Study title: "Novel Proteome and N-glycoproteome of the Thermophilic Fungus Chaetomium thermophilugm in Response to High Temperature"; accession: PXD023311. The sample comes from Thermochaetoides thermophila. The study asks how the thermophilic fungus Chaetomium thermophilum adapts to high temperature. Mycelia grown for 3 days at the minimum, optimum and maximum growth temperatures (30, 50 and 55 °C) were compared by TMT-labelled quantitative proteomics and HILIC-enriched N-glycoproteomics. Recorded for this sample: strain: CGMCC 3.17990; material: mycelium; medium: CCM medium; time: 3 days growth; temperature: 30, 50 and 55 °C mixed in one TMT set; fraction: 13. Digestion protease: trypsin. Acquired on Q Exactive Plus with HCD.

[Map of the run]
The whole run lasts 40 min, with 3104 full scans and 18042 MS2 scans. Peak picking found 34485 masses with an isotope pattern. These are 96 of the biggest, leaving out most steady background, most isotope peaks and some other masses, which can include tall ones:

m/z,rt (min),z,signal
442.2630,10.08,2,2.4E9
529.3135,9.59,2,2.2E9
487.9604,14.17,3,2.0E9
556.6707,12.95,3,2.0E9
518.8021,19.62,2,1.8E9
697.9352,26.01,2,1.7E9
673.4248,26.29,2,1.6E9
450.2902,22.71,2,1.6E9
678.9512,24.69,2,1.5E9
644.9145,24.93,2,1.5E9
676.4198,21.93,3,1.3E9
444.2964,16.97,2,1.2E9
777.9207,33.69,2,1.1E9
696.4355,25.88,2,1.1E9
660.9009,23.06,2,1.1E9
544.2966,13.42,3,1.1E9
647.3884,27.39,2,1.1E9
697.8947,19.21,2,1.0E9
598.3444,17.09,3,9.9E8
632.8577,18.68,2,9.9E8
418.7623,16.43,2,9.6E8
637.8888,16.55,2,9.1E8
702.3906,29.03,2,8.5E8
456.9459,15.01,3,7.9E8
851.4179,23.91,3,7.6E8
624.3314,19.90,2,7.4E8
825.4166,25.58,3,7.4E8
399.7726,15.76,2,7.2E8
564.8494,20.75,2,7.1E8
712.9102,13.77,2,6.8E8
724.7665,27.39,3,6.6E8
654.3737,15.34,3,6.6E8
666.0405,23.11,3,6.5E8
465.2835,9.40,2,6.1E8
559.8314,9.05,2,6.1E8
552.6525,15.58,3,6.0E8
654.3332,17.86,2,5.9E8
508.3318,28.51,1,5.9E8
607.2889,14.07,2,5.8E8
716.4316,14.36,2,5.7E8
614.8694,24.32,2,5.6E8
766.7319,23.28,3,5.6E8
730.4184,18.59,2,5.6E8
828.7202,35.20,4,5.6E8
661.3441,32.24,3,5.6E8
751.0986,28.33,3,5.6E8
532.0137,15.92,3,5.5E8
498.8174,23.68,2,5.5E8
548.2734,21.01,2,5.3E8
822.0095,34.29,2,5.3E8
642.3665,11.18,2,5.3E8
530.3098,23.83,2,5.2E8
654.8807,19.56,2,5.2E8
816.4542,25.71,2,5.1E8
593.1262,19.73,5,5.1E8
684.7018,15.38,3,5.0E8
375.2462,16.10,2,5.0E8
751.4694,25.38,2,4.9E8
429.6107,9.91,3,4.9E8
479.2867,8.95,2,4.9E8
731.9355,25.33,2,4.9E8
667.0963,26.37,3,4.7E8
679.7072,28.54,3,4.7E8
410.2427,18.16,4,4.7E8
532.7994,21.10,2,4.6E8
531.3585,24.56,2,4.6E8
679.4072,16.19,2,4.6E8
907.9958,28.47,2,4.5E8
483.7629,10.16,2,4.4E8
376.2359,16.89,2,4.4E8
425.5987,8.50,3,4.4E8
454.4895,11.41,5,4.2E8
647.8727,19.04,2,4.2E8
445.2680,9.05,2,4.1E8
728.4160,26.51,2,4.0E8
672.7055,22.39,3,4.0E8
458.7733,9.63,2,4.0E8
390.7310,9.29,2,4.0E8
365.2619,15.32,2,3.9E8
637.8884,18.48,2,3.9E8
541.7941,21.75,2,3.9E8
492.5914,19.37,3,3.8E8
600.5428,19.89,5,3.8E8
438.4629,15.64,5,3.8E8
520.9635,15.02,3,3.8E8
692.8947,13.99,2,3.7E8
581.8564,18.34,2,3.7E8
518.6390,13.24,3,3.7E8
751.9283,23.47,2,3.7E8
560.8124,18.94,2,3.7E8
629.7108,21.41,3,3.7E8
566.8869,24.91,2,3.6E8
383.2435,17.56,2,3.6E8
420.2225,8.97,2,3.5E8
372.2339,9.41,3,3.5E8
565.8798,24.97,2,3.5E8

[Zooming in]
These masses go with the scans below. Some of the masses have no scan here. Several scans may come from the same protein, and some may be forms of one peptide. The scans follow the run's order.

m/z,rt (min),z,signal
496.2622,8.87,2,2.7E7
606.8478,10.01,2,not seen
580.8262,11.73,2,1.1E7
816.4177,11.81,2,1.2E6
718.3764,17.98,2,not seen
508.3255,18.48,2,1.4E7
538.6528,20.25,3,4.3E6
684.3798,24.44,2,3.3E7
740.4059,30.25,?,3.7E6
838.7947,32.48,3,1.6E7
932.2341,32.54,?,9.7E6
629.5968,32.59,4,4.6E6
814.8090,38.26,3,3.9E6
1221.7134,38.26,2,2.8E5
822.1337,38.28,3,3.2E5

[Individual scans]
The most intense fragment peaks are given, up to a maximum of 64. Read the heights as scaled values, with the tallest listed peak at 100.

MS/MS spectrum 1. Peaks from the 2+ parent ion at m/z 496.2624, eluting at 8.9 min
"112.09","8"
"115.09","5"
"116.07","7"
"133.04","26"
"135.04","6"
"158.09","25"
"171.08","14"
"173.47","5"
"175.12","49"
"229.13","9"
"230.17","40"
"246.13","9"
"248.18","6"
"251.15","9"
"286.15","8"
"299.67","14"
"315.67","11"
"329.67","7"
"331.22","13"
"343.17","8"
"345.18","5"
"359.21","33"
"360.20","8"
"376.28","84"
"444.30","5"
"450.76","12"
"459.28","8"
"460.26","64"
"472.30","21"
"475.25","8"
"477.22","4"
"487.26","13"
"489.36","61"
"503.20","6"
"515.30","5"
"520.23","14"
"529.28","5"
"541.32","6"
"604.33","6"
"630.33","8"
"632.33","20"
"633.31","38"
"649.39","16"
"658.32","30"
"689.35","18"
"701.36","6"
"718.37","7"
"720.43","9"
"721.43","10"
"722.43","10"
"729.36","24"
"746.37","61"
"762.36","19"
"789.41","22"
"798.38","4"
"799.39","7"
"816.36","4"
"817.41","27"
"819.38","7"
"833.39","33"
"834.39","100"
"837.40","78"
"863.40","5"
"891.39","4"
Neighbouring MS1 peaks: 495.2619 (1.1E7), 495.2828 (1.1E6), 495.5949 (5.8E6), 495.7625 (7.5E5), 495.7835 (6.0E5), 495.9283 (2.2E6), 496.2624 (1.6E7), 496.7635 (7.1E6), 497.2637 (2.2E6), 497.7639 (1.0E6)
Likeliest peptide: [TMT6plex]-ELC[Carbamidomethyl]GGAR (0.99)
From: dynamin GTPase (CTHT_0059440, G0SER5, Chaetomium thermophilum)
Peak assignments: 175.12: y1; 360.20: y4; 520.23: y5; 633.31: y6; 359.21: b1; 472.30: b2; 632.33: b3; 689.35: b4; 746.37: b5; 817.41: b6; 158.09: y1-NH3; 229.13: y2-NH3; 286.15: y3-NH3; 343.17: y4-NH3; 503.20: y5-NH3; 799.39: b6-H2O; 331.22: a1; 444.30: a2; 604.33: a3; 718.37: a5; 789.41: a6; 487.26: p-H2O++; 112.09: imm R-NH3; 133.04: imm C(cam); 230.17: tag ion

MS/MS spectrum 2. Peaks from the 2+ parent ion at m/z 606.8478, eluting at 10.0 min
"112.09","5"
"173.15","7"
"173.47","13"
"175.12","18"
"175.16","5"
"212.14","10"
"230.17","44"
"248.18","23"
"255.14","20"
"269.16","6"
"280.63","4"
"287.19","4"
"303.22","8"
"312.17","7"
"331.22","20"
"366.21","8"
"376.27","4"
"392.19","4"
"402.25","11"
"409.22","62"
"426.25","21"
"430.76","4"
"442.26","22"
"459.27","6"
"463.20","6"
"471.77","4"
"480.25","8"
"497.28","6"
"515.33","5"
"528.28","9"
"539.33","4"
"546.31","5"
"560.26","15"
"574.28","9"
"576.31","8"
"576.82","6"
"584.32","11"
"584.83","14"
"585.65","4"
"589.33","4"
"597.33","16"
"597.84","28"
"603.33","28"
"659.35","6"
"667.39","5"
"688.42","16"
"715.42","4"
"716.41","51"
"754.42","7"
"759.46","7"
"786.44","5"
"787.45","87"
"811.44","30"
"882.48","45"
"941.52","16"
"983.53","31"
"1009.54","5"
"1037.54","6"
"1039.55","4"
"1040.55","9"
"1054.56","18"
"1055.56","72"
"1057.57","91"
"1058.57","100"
Likeliest peptide: [TMT6plex]-TAGSGIAPGPR (0.99)
From: Hypercellular protein hypA-like protein (CTHT_0028180, G0S7H7, Chaetomium thermophilum)
Peak assignments: 175.12: y1; 426.25: y4; 497.28: y5; 667.39: y7; 754.42: y8; 811.44: y9; 882.48: y10; 331.22: b1; 402.25: b2; 459.27: b3; 546.31: b4; 603.33: b5; 716.41: b6; 787.45: b7; 941.52: b9; 255.14: y2-NH3; 312.17: y3-NH3; 409.22: y4-NH3; 480.25: y5-NH3; 303.22: a1; 688.42: a6; 597.84: p-H2O++; 112.09: imm R-NH3; 230.17: tag ion

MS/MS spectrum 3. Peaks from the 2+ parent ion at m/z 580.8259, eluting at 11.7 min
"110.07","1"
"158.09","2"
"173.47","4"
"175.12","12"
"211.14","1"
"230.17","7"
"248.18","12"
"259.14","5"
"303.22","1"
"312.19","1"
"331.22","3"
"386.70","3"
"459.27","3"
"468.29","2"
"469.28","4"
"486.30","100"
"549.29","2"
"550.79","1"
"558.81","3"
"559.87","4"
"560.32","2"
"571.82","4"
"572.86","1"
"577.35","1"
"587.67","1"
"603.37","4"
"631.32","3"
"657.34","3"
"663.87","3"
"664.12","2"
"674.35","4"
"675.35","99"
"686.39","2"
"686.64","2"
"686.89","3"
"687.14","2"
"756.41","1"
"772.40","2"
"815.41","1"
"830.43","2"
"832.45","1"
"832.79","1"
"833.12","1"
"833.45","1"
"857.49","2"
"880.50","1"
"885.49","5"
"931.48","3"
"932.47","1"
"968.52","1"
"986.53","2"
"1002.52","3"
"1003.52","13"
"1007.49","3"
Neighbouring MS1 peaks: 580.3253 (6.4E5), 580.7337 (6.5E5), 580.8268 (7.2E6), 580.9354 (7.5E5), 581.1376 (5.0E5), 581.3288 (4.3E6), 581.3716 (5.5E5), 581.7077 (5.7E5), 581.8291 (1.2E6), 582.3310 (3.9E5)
Likeliest peptide: [TMT6plex]-TQTDPLTR (0.99)
From: E3 ubiquitin-protein ligase CHIP (CTHT_0036200, G0S7A9, Chaetomium thermophilum)
Peak assignments: 175.12: y1; 486.30: y4; 830.43: y7; 331.22: b1; 459.27: b2; 560.32: b3; 675.35: b4; 772.40: b5; 885.49: b6; 986.53: b7; 158.09: y1-NH3; 259.14: y2-NH3; 468.29: y4-H2O; 469.28: y4-NH3; 657.34: b4-H2O; 968.52: b7-H2O; 303.22: a1; 857.49: a6; 571.82: p-H2O++; 211.14: int. PL; 312.19: int. PLT; 230.17: tag ion

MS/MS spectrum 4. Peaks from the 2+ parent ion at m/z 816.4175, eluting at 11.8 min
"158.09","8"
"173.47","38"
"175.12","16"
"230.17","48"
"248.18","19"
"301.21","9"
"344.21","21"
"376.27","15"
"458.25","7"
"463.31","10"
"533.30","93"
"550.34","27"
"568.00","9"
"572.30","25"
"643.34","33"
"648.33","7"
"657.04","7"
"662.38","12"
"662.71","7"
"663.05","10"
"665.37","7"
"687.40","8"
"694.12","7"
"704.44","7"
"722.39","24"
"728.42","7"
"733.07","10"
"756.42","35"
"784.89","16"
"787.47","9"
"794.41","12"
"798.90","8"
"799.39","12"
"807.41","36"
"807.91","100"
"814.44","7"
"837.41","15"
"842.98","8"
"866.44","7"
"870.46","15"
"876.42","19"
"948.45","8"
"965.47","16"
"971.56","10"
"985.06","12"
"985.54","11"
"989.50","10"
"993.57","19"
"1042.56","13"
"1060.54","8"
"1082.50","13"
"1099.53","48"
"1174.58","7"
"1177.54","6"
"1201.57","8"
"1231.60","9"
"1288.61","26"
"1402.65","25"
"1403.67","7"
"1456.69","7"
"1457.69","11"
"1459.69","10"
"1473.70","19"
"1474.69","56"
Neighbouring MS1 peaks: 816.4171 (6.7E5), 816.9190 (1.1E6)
Likeliest peptide: [TMT6plex]-NGGNAINNDTSLGR (0.99)
From: Polynucleotide 5'-hydroxyl-kinase GRC3 (CLP1, G0S6Z7, Chaetomium thermophilum)
Peak assignments: 175.12: y1; 533.30: y5; 648.33: y6; 876.42: y8; 989.50: y9; 1060.54: y10; 1174.58: y11; 1231.60: y12; 1288.61: y13; 344.21: b1; 458.25: b3; 572.30: b4; 643.34: b5; 756.42: b6; 870.46: b7; 1099.53: b9; 158.09: y1-NH3; 1082.50: b9-NH3; 728.42: a6; 807.41: p-H2O++; 807.91: p-NH3++; 230.17: tag ion

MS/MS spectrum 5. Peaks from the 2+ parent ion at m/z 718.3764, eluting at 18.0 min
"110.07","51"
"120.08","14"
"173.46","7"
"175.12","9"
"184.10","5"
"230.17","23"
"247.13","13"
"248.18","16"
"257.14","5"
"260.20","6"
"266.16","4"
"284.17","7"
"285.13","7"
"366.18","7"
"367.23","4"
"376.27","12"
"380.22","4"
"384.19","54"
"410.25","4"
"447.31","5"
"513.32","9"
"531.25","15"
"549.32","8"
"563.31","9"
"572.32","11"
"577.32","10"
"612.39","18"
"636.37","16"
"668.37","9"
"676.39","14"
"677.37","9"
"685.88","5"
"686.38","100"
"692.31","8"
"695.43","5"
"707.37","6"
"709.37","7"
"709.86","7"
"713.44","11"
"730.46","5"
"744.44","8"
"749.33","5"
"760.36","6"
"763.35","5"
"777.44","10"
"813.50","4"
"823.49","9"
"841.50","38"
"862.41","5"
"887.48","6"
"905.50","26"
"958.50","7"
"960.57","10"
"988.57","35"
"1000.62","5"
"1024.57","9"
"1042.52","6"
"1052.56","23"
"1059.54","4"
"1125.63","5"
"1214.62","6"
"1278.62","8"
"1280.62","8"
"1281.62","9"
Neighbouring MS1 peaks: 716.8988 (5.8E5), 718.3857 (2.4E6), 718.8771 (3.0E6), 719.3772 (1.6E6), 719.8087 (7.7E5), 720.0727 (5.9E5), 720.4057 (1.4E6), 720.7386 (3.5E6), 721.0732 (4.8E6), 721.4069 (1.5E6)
Likeliest peptide: [TMT6plex]-DTMDAVNTIAR (0.30); alternatively anything else (0.70)
From: Pseudouridine synthase-like protein (CTHT_0070710, G0SFG3, Chaetomium thermophilum), if the peptide is right
Peak assignments: 175.12: y1; 744.44: y7; 692.31: b4; 763.35: b5; 862.41: b6; 709.37: p-H2O++; 709.86: p-NH3++; 230.17: tag ion

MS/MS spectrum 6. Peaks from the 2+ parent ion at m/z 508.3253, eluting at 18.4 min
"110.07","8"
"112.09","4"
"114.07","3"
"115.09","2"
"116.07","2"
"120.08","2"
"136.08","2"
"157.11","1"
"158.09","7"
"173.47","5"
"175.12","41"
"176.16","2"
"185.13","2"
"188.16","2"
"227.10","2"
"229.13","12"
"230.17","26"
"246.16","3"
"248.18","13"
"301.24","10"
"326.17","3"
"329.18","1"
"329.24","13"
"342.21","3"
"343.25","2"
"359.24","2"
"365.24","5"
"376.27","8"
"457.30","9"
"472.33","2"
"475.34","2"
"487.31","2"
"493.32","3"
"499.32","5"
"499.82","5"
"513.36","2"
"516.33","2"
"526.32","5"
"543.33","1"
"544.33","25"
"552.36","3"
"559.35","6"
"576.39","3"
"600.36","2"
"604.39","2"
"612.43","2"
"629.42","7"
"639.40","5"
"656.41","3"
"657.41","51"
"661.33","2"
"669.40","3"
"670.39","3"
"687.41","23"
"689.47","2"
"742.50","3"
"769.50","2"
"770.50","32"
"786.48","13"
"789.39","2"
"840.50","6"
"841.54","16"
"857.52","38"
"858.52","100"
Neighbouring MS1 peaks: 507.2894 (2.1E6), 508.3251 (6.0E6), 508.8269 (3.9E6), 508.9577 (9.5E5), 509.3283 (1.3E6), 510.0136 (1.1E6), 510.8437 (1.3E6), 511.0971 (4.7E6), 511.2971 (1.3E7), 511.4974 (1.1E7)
Likeliest peptide: [TMT6plex]-VQSLLAR (0.60); alternatively [TMT6plex]-VQSLIAR (0.35)
These differ only by I and L, which have the same mass.
From: Putative recessive suppressor of secretory protein (CTHT_0073800, G0SHY3, Chaetomium thermophilum)
Peak assignments (first sequence): 175.12: y1; 246.16: y2; 359.24: y3; 472.33: y4; 559.35: y5; 687.41: y6; 329.24: b1; 457.30: b2; 544.33: b3; 657.41: b4; 770.50: b5; 841.54: b6; 157.11: y1-H2O; 158.09: y1-NH3; 229.13: y2-NH3; 342.21: y3-NH3; 669.40: y6-H2O; 670.39: y6-NH3; 526.32: b3-H2O; 639.40: b4-H2O; 301.24: a1; 516.33: a3; 629.42: a4; 742.50: a5; 499.32: p-H2O++; 185.13: int. LA; 329.18: int. QSL; 112.09: imm R-NH3; 230.17: tag ion; 499.82: p-H2O++ iso1

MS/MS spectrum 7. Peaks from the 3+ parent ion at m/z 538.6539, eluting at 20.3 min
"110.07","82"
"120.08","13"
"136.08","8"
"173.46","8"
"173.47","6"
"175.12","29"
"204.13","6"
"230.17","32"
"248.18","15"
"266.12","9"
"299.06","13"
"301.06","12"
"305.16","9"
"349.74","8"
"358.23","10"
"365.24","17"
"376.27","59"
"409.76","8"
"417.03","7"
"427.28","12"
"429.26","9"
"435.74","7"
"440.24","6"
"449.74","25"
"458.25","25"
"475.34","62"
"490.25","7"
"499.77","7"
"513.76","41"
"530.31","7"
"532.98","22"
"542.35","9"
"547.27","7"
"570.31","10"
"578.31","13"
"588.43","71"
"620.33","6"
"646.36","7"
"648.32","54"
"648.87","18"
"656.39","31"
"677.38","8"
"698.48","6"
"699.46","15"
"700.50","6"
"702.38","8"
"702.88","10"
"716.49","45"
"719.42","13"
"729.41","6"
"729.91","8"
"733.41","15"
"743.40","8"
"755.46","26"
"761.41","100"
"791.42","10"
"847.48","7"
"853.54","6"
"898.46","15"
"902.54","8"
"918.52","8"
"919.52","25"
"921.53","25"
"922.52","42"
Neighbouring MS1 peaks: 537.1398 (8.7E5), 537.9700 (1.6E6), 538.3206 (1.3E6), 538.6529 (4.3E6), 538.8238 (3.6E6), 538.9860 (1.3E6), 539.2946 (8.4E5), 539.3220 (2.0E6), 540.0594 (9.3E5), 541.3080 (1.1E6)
Likeliest peptide: [TMT6plex]-MEGTLHQLVK[TMT6plex] (0.99)
From: Vacuolar protein sorting-associated protein 45 (CTHT_0023980, G0S539, Chaetomium thermophilum)
Peak assignments: 376.27: y1; 475.34: y2; 588.43: y3; 716.49: y4; 853.54: y5; 427.28: y5++; 490.25: b2; 547.27: b3; 648.32: b4; 761.41: b5; 898.46: b6; 449.74: b6++; 513.76: b7++; 570.31: b8++; 698.48: y4-H2O; 699.46: y4-NH3; 743.40: b5-H2O; 620.33: a4; 733.41: a5; 532.98: p-NH3+++; 266.12: int. HQ; 110.07: imm H; 230.17: tag ion
Further peaks fit a co-eluting peptide: [TMT6plex]-QALNVFR (2+), giving 175.12: y1; 429.26: b2; 542.35: b3; 656.39: b4; 719.42: y6; 755.46: b5

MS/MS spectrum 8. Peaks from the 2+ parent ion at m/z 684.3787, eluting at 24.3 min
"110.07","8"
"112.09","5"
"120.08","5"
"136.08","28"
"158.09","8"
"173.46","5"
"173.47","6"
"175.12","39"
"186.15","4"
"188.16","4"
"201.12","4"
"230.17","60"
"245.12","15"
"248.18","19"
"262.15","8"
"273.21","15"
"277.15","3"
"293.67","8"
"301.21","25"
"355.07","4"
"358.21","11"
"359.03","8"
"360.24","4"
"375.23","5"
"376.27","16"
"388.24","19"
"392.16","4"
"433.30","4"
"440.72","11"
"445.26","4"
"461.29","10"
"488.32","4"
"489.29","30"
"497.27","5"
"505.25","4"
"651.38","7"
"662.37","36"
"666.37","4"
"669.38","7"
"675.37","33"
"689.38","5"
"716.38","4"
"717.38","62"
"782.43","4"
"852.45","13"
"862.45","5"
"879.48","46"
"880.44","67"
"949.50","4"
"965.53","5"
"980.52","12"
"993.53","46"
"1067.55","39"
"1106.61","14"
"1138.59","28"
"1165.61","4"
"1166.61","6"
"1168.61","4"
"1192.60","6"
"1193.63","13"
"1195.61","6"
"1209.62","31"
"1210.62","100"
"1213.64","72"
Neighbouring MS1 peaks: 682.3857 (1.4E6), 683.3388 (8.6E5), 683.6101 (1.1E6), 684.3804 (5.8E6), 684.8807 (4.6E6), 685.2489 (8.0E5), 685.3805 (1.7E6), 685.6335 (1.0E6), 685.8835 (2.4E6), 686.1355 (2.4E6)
Likeliest peptide: [TMT6plex]-ASTPMYLLSR (0.99)
From: asparagine synthase (glutamine-hydrolyzing) (CTHT_0063130, G0SEB2, Chaetomium thermophilum)
Peak assignments: 175.12: y1; 262.15: y2; 375.23: y3; 488.32: y4; 651.38: y5; 782.43: y6; 879.48: y7; 980.52: y8; 1067.55: y9; 301.21: b1; 388.24: b2; 489.29: b3; 717.38: b5; 880.44: b6; 993.53: b7; 1106.61: b8; 158.09: y1-NH3; 245.12: y2-NH3; 358.21: y3-NH3; 273.21: a1; 360.24: a2; 461.29: a3; 689.38: a5; 852.45: a6; 965.53: a7; 675.37: p-H2O++; 201.12: int. LS; 277.15: int. YL; 392.16: int. PMY; 505.25: int. PMYL; 112.09: imm R-NH3; 136.08: imm Y; 230.17: tag ion

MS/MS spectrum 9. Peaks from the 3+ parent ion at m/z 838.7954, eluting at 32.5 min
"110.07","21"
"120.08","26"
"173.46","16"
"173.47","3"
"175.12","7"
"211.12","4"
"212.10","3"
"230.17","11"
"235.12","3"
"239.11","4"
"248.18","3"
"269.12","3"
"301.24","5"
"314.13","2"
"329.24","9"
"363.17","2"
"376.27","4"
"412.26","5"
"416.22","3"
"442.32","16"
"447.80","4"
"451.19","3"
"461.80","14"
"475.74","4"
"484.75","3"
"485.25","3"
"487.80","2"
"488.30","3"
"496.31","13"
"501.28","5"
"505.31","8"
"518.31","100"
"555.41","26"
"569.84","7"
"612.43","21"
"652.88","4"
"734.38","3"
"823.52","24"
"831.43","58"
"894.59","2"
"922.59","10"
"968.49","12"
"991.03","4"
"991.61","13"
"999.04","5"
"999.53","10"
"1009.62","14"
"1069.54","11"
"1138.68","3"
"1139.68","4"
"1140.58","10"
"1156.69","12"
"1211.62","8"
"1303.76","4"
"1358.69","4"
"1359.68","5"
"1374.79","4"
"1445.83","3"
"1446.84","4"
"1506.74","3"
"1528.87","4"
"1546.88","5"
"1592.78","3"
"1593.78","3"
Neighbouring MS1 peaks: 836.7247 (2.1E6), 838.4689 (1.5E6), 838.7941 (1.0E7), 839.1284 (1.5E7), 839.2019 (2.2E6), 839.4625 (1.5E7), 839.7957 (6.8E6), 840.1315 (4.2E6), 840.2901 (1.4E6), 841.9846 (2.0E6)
Likeliest peptide: [TMT6plex]-VLIGPNVSFFAATHPTDPFVR (0.99)
From: Acetyltransferase-like protein (CTHT_0049340, G0SB91, Chaetomium thermophilum)
Peak assignments: 175.12: y1; 518.31: y4; 734.38: y6; 831.43: y7; 416.22: y7++; 968.49: y8; 484.75: y8++; 1069.54: y9; 1140.58: y10; 1211.62: y11; 1358.69: y12; 1592.78: y14; 329.24: b1; 442.32: b2; 555.41: b3; 612.43: b4; 823.52: b6; 922.59: b7; 1009.62: b8; 1156.69: b9; 1303.76: b10; 1374.79: b11; 1445.83: b12; 1546.88: b13; 999.04: b17++; 501.28: y4-NH3; 475.74: y8-H2O++; 991.61: b8-H2O; 1138.68: b9-H2O; 1528.87: b13-H2O; 301.24: a1; 894.59: a7; 211.12: int. TH-CO; 212.10: int. PN; 235.12: int. HP; 239.11: int. TH; 269.12: int. GPN; 314.13: int. PTD; 451.19: int. HPTD; 110.07: imm H; 120.08: imm F; 230.17: tag ion; 485.25: y8++ iso1; 999.53: b17++ iso1; 1139.68: b9-H2O iso1; 1359.68: y12 iso1; 1446.84: b12 iso1; 1593.78: y14 iso1

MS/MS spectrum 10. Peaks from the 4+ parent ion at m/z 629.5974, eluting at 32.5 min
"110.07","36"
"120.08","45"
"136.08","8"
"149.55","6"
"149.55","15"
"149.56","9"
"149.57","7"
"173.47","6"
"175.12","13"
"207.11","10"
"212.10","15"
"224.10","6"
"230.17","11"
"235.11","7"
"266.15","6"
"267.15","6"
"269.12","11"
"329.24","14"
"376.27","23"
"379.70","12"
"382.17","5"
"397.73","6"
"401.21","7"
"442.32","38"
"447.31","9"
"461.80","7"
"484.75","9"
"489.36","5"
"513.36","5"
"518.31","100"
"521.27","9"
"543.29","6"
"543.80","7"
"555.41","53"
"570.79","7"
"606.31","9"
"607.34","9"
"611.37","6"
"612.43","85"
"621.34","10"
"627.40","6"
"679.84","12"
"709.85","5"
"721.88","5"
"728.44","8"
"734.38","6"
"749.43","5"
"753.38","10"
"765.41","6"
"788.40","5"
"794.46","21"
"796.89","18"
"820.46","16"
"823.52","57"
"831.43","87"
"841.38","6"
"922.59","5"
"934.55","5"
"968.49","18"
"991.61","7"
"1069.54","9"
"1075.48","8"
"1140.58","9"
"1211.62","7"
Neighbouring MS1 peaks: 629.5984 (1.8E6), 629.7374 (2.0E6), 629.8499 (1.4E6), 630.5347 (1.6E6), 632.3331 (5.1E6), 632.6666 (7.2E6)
Likeliest peptide: [TMT6plex]-VLIGPNVSFFAATHPTDPFVR isolated at M+1 (0.99)
From: Acetyltransferase-like protein (CTHT_0049340, G0SB91, Chaetomium thermophilum)
Peak assignments: 175.12: y1; 518.31: y4; 734.38: y6; 831.43: y7; 968.49: y8; 484.75: y8++; 1069.54: y9; 1140.58: y10; 570.79: y10++; 1211.62: y11; 606.31: y11++; 679.84: y12++; 753.38: y13++; 796.89: y14++; 329.24: b1; 442.32: b2; 555.41: b3; 612.43: b4; 823.52: b6; 922.59: b7; 991.61: b8-H2O; 207.11: int. SF-CO; 212.10: int. PN; 235.11: int. SF; 269.12: int. GPN; 382.17: int. SFF; 110.07: imm H; 120.08: imm F; 230.17: tag ion

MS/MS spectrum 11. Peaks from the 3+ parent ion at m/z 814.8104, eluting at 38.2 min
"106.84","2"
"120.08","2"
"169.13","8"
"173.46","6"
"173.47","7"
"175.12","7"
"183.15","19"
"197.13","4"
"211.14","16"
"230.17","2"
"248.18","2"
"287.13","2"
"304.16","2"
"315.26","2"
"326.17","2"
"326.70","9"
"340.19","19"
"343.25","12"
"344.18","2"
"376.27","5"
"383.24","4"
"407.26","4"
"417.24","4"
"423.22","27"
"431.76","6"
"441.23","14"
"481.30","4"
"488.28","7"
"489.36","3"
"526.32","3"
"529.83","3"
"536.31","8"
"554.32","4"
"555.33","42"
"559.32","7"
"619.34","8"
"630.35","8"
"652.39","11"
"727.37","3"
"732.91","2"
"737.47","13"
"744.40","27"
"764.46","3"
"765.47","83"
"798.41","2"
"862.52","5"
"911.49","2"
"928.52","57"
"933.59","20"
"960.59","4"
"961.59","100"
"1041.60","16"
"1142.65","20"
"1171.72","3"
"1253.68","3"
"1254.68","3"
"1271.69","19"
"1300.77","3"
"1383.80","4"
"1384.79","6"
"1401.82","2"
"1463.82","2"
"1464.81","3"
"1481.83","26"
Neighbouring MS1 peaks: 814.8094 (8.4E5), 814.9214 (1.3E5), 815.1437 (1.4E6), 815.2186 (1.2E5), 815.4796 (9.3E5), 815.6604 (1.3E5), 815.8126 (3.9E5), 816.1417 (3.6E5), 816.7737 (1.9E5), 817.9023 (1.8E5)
Likeliest peptide: [TMT6plex]-LPDPLPVPIETLIANAAALER (0.99)
From: Rab GTPase activator-like protein (CTHT_0029820, G0S8G7, Chaetomium thermophilum)
Peak assignments: 175.12: y1; 304.16: y2; 417.24: y3; 488.28: y4; 559.32: y5; 630.35: y6; 744.40: y7; 928.52: y9; 1041.60: y10; 1142.65: y11; 1271.69: y12; 1481.83: y14; 343.25: b1; 555.33: b3; 652.39: b4; 765.47: b5; 862.52: b6; 961.59: b7; 1171.72: b9; 1300.77: b10; 1401.82: b11; 287.13: y2-NH3; 727.37: y7-NH3; 798.41: y8-NH3; 911.49: y9-NH3; 1253.68: y12-H2O; 1463.82: y14-H2O; 1464.81: y14-NH3; 1383.80: b11-H2O; 315.26: a1; 737.47: a5; 933.59: a7; 169.13: int. PV-CO; 183.15: int. PL-CO; 197.13: int. PV; 211.14: int. PL; 326.17: int. DPL; 340.19: int. PIE; 344.18: int. IET; 407.26: int. PLPV; 423.22: int. PDPL; 441.23: int. PIET; 536.31: int. PVPIE; 554.32: int. PIETL; 619.34: int. PDPLPV; 230.17: tag ion; 1254.68: y12-H2O iso1; 1384.79: b11-H2O iso1

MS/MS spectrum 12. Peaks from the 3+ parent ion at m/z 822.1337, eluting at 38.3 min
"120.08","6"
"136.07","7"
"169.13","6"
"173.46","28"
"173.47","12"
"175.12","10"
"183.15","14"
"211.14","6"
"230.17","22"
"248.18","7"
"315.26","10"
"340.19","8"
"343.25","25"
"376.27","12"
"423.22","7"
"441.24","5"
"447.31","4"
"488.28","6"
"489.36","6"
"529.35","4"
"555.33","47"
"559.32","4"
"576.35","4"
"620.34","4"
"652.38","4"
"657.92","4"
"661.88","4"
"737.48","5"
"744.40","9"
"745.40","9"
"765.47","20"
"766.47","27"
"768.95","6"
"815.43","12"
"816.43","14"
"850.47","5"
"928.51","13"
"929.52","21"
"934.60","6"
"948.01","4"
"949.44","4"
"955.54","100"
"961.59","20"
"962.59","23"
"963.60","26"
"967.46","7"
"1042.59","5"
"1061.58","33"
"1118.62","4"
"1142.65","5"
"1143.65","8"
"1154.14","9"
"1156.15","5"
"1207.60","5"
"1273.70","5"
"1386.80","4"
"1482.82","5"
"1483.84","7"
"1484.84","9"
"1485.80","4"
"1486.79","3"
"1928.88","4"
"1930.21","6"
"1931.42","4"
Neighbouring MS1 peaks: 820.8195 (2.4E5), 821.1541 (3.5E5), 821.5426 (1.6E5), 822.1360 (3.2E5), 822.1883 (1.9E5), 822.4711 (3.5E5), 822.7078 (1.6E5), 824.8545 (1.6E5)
Compared with scan 11, this peptide measures about 21.97 Da heavier. The peaks in common include that scan's b5, b7, y1, y4, y5, y7, y9 and y11.
Likeliest peptide: [TMT6plex]-LPDPLPVPIETLIANAAALER with a sodium ion in place of a proton (+21.982 Da) (unlocalised) (0.90)
From: Rab GTPase activator-like protein (CTHT_0029820, G0S8G7, Chaetomium thermophilum)
Peak assignments: 175.12: y1; 488.28: y4; 559.32: y5; 744.40: y7; 815.43: y8; 928.51: y9; 1142.65: y11; 850.47: y16++; 955.54: y18++; 1061.58: y20++; 343.25: b1; 555.33: b3; 652.38: b4; 765.47: b5; 961.59: b7; 1485.80: y14-H2O; 1486.79: y14-NH3; 315.26: a1; 183.15: int. PL-CO; 211.14: int. PL; 423.22: int. PDPL; 230.17: tag ion; 962.59: b7 iso1; 963.60: b7 iso2

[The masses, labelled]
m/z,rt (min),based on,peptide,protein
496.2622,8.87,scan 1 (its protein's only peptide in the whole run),[TMT6plex]-ELC[Carbamidomethyl]GGAR,dynamin GTPase (G0SER5) (rests on one peptide)
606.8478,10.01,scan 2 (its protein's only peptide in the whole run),[TMT6plex]-TAGSGIAPGPR,Hypercellular protein hypA-like protein (G0S7H7) (rests on one peptide)
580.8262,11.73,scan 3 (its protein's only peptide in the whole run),[TMT6plex]-TQTDPLTR,E3 ubiquitin-protein ligase CHIP (G0S7A9) (rests on one peptide)
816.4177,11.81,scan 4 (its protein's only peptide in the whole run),[TMT6plex]-NGGNAINNDTSLGR,CLP1 (rests on one peptide)
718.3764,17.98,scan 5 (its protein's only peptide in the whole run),[TMT6plex]-DTMDAVNTIAR (only a guess),"Pseudouridine synthase-like protein (G0SFG3), if the peptide is right (rests on one peptide)"
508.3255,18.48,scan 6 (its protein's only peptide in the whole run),[TMT6plex]-VQSLLAR (I or L uncertain),Putative recessive suppressor of secretory protein (G0SHY3) (rests on one peptide)
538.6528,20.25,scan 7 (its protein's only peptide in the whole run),[TMT6plex]-MEGTLHQLVK[TMT6plex],Vacuolar protein sorting-associated protein 45 (G0S539) (rests on one peptide)
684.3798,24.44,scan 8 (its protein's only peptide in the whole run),[TMT6plex]-ASTPMYLLSR,asparagine synthase (glutamine-hydrolyzing) (G0SEB2) (rests on one peptide)
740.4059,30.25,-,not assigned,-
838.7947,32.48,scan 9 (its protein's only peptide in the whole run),[TMT6plex]-VLIGPNVSFFAATHPTDPFVR,Acetyltransferase-like protein (G0SB91) (rests on one peptide)
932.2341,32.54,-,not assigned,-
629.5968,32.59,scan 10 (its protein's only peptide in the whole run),[TMT6plex]-VLIGPNVSFFAATHPTDPFVR isolated at M+1,Acetyltransferase-like protein (G0SB91) (rests on one peptide)
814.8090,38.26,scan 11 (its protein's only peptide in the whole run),[TMT6plex]-LPDPLPVPIETLIANAAALER,Rab GTPase activator-like protein (G0S8G7) (rests on one peptide)
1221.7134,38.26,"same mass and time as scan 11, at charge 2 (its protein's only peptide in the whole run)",[TMT6plex]-LPDPLPVPIETLIANAAALER,Rab GTPase activator-like protein (G0S8G7) (rests on one peptide)
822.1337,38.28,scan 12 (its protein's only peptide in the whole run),[TMT6plex]-LPDPLPVPIETLIANAAALER with a sodium ion in place of a proton (+21.982 Da); the site is not settled,Rab GTPase activator-like protein (G0S8G7) (rests on one peptide)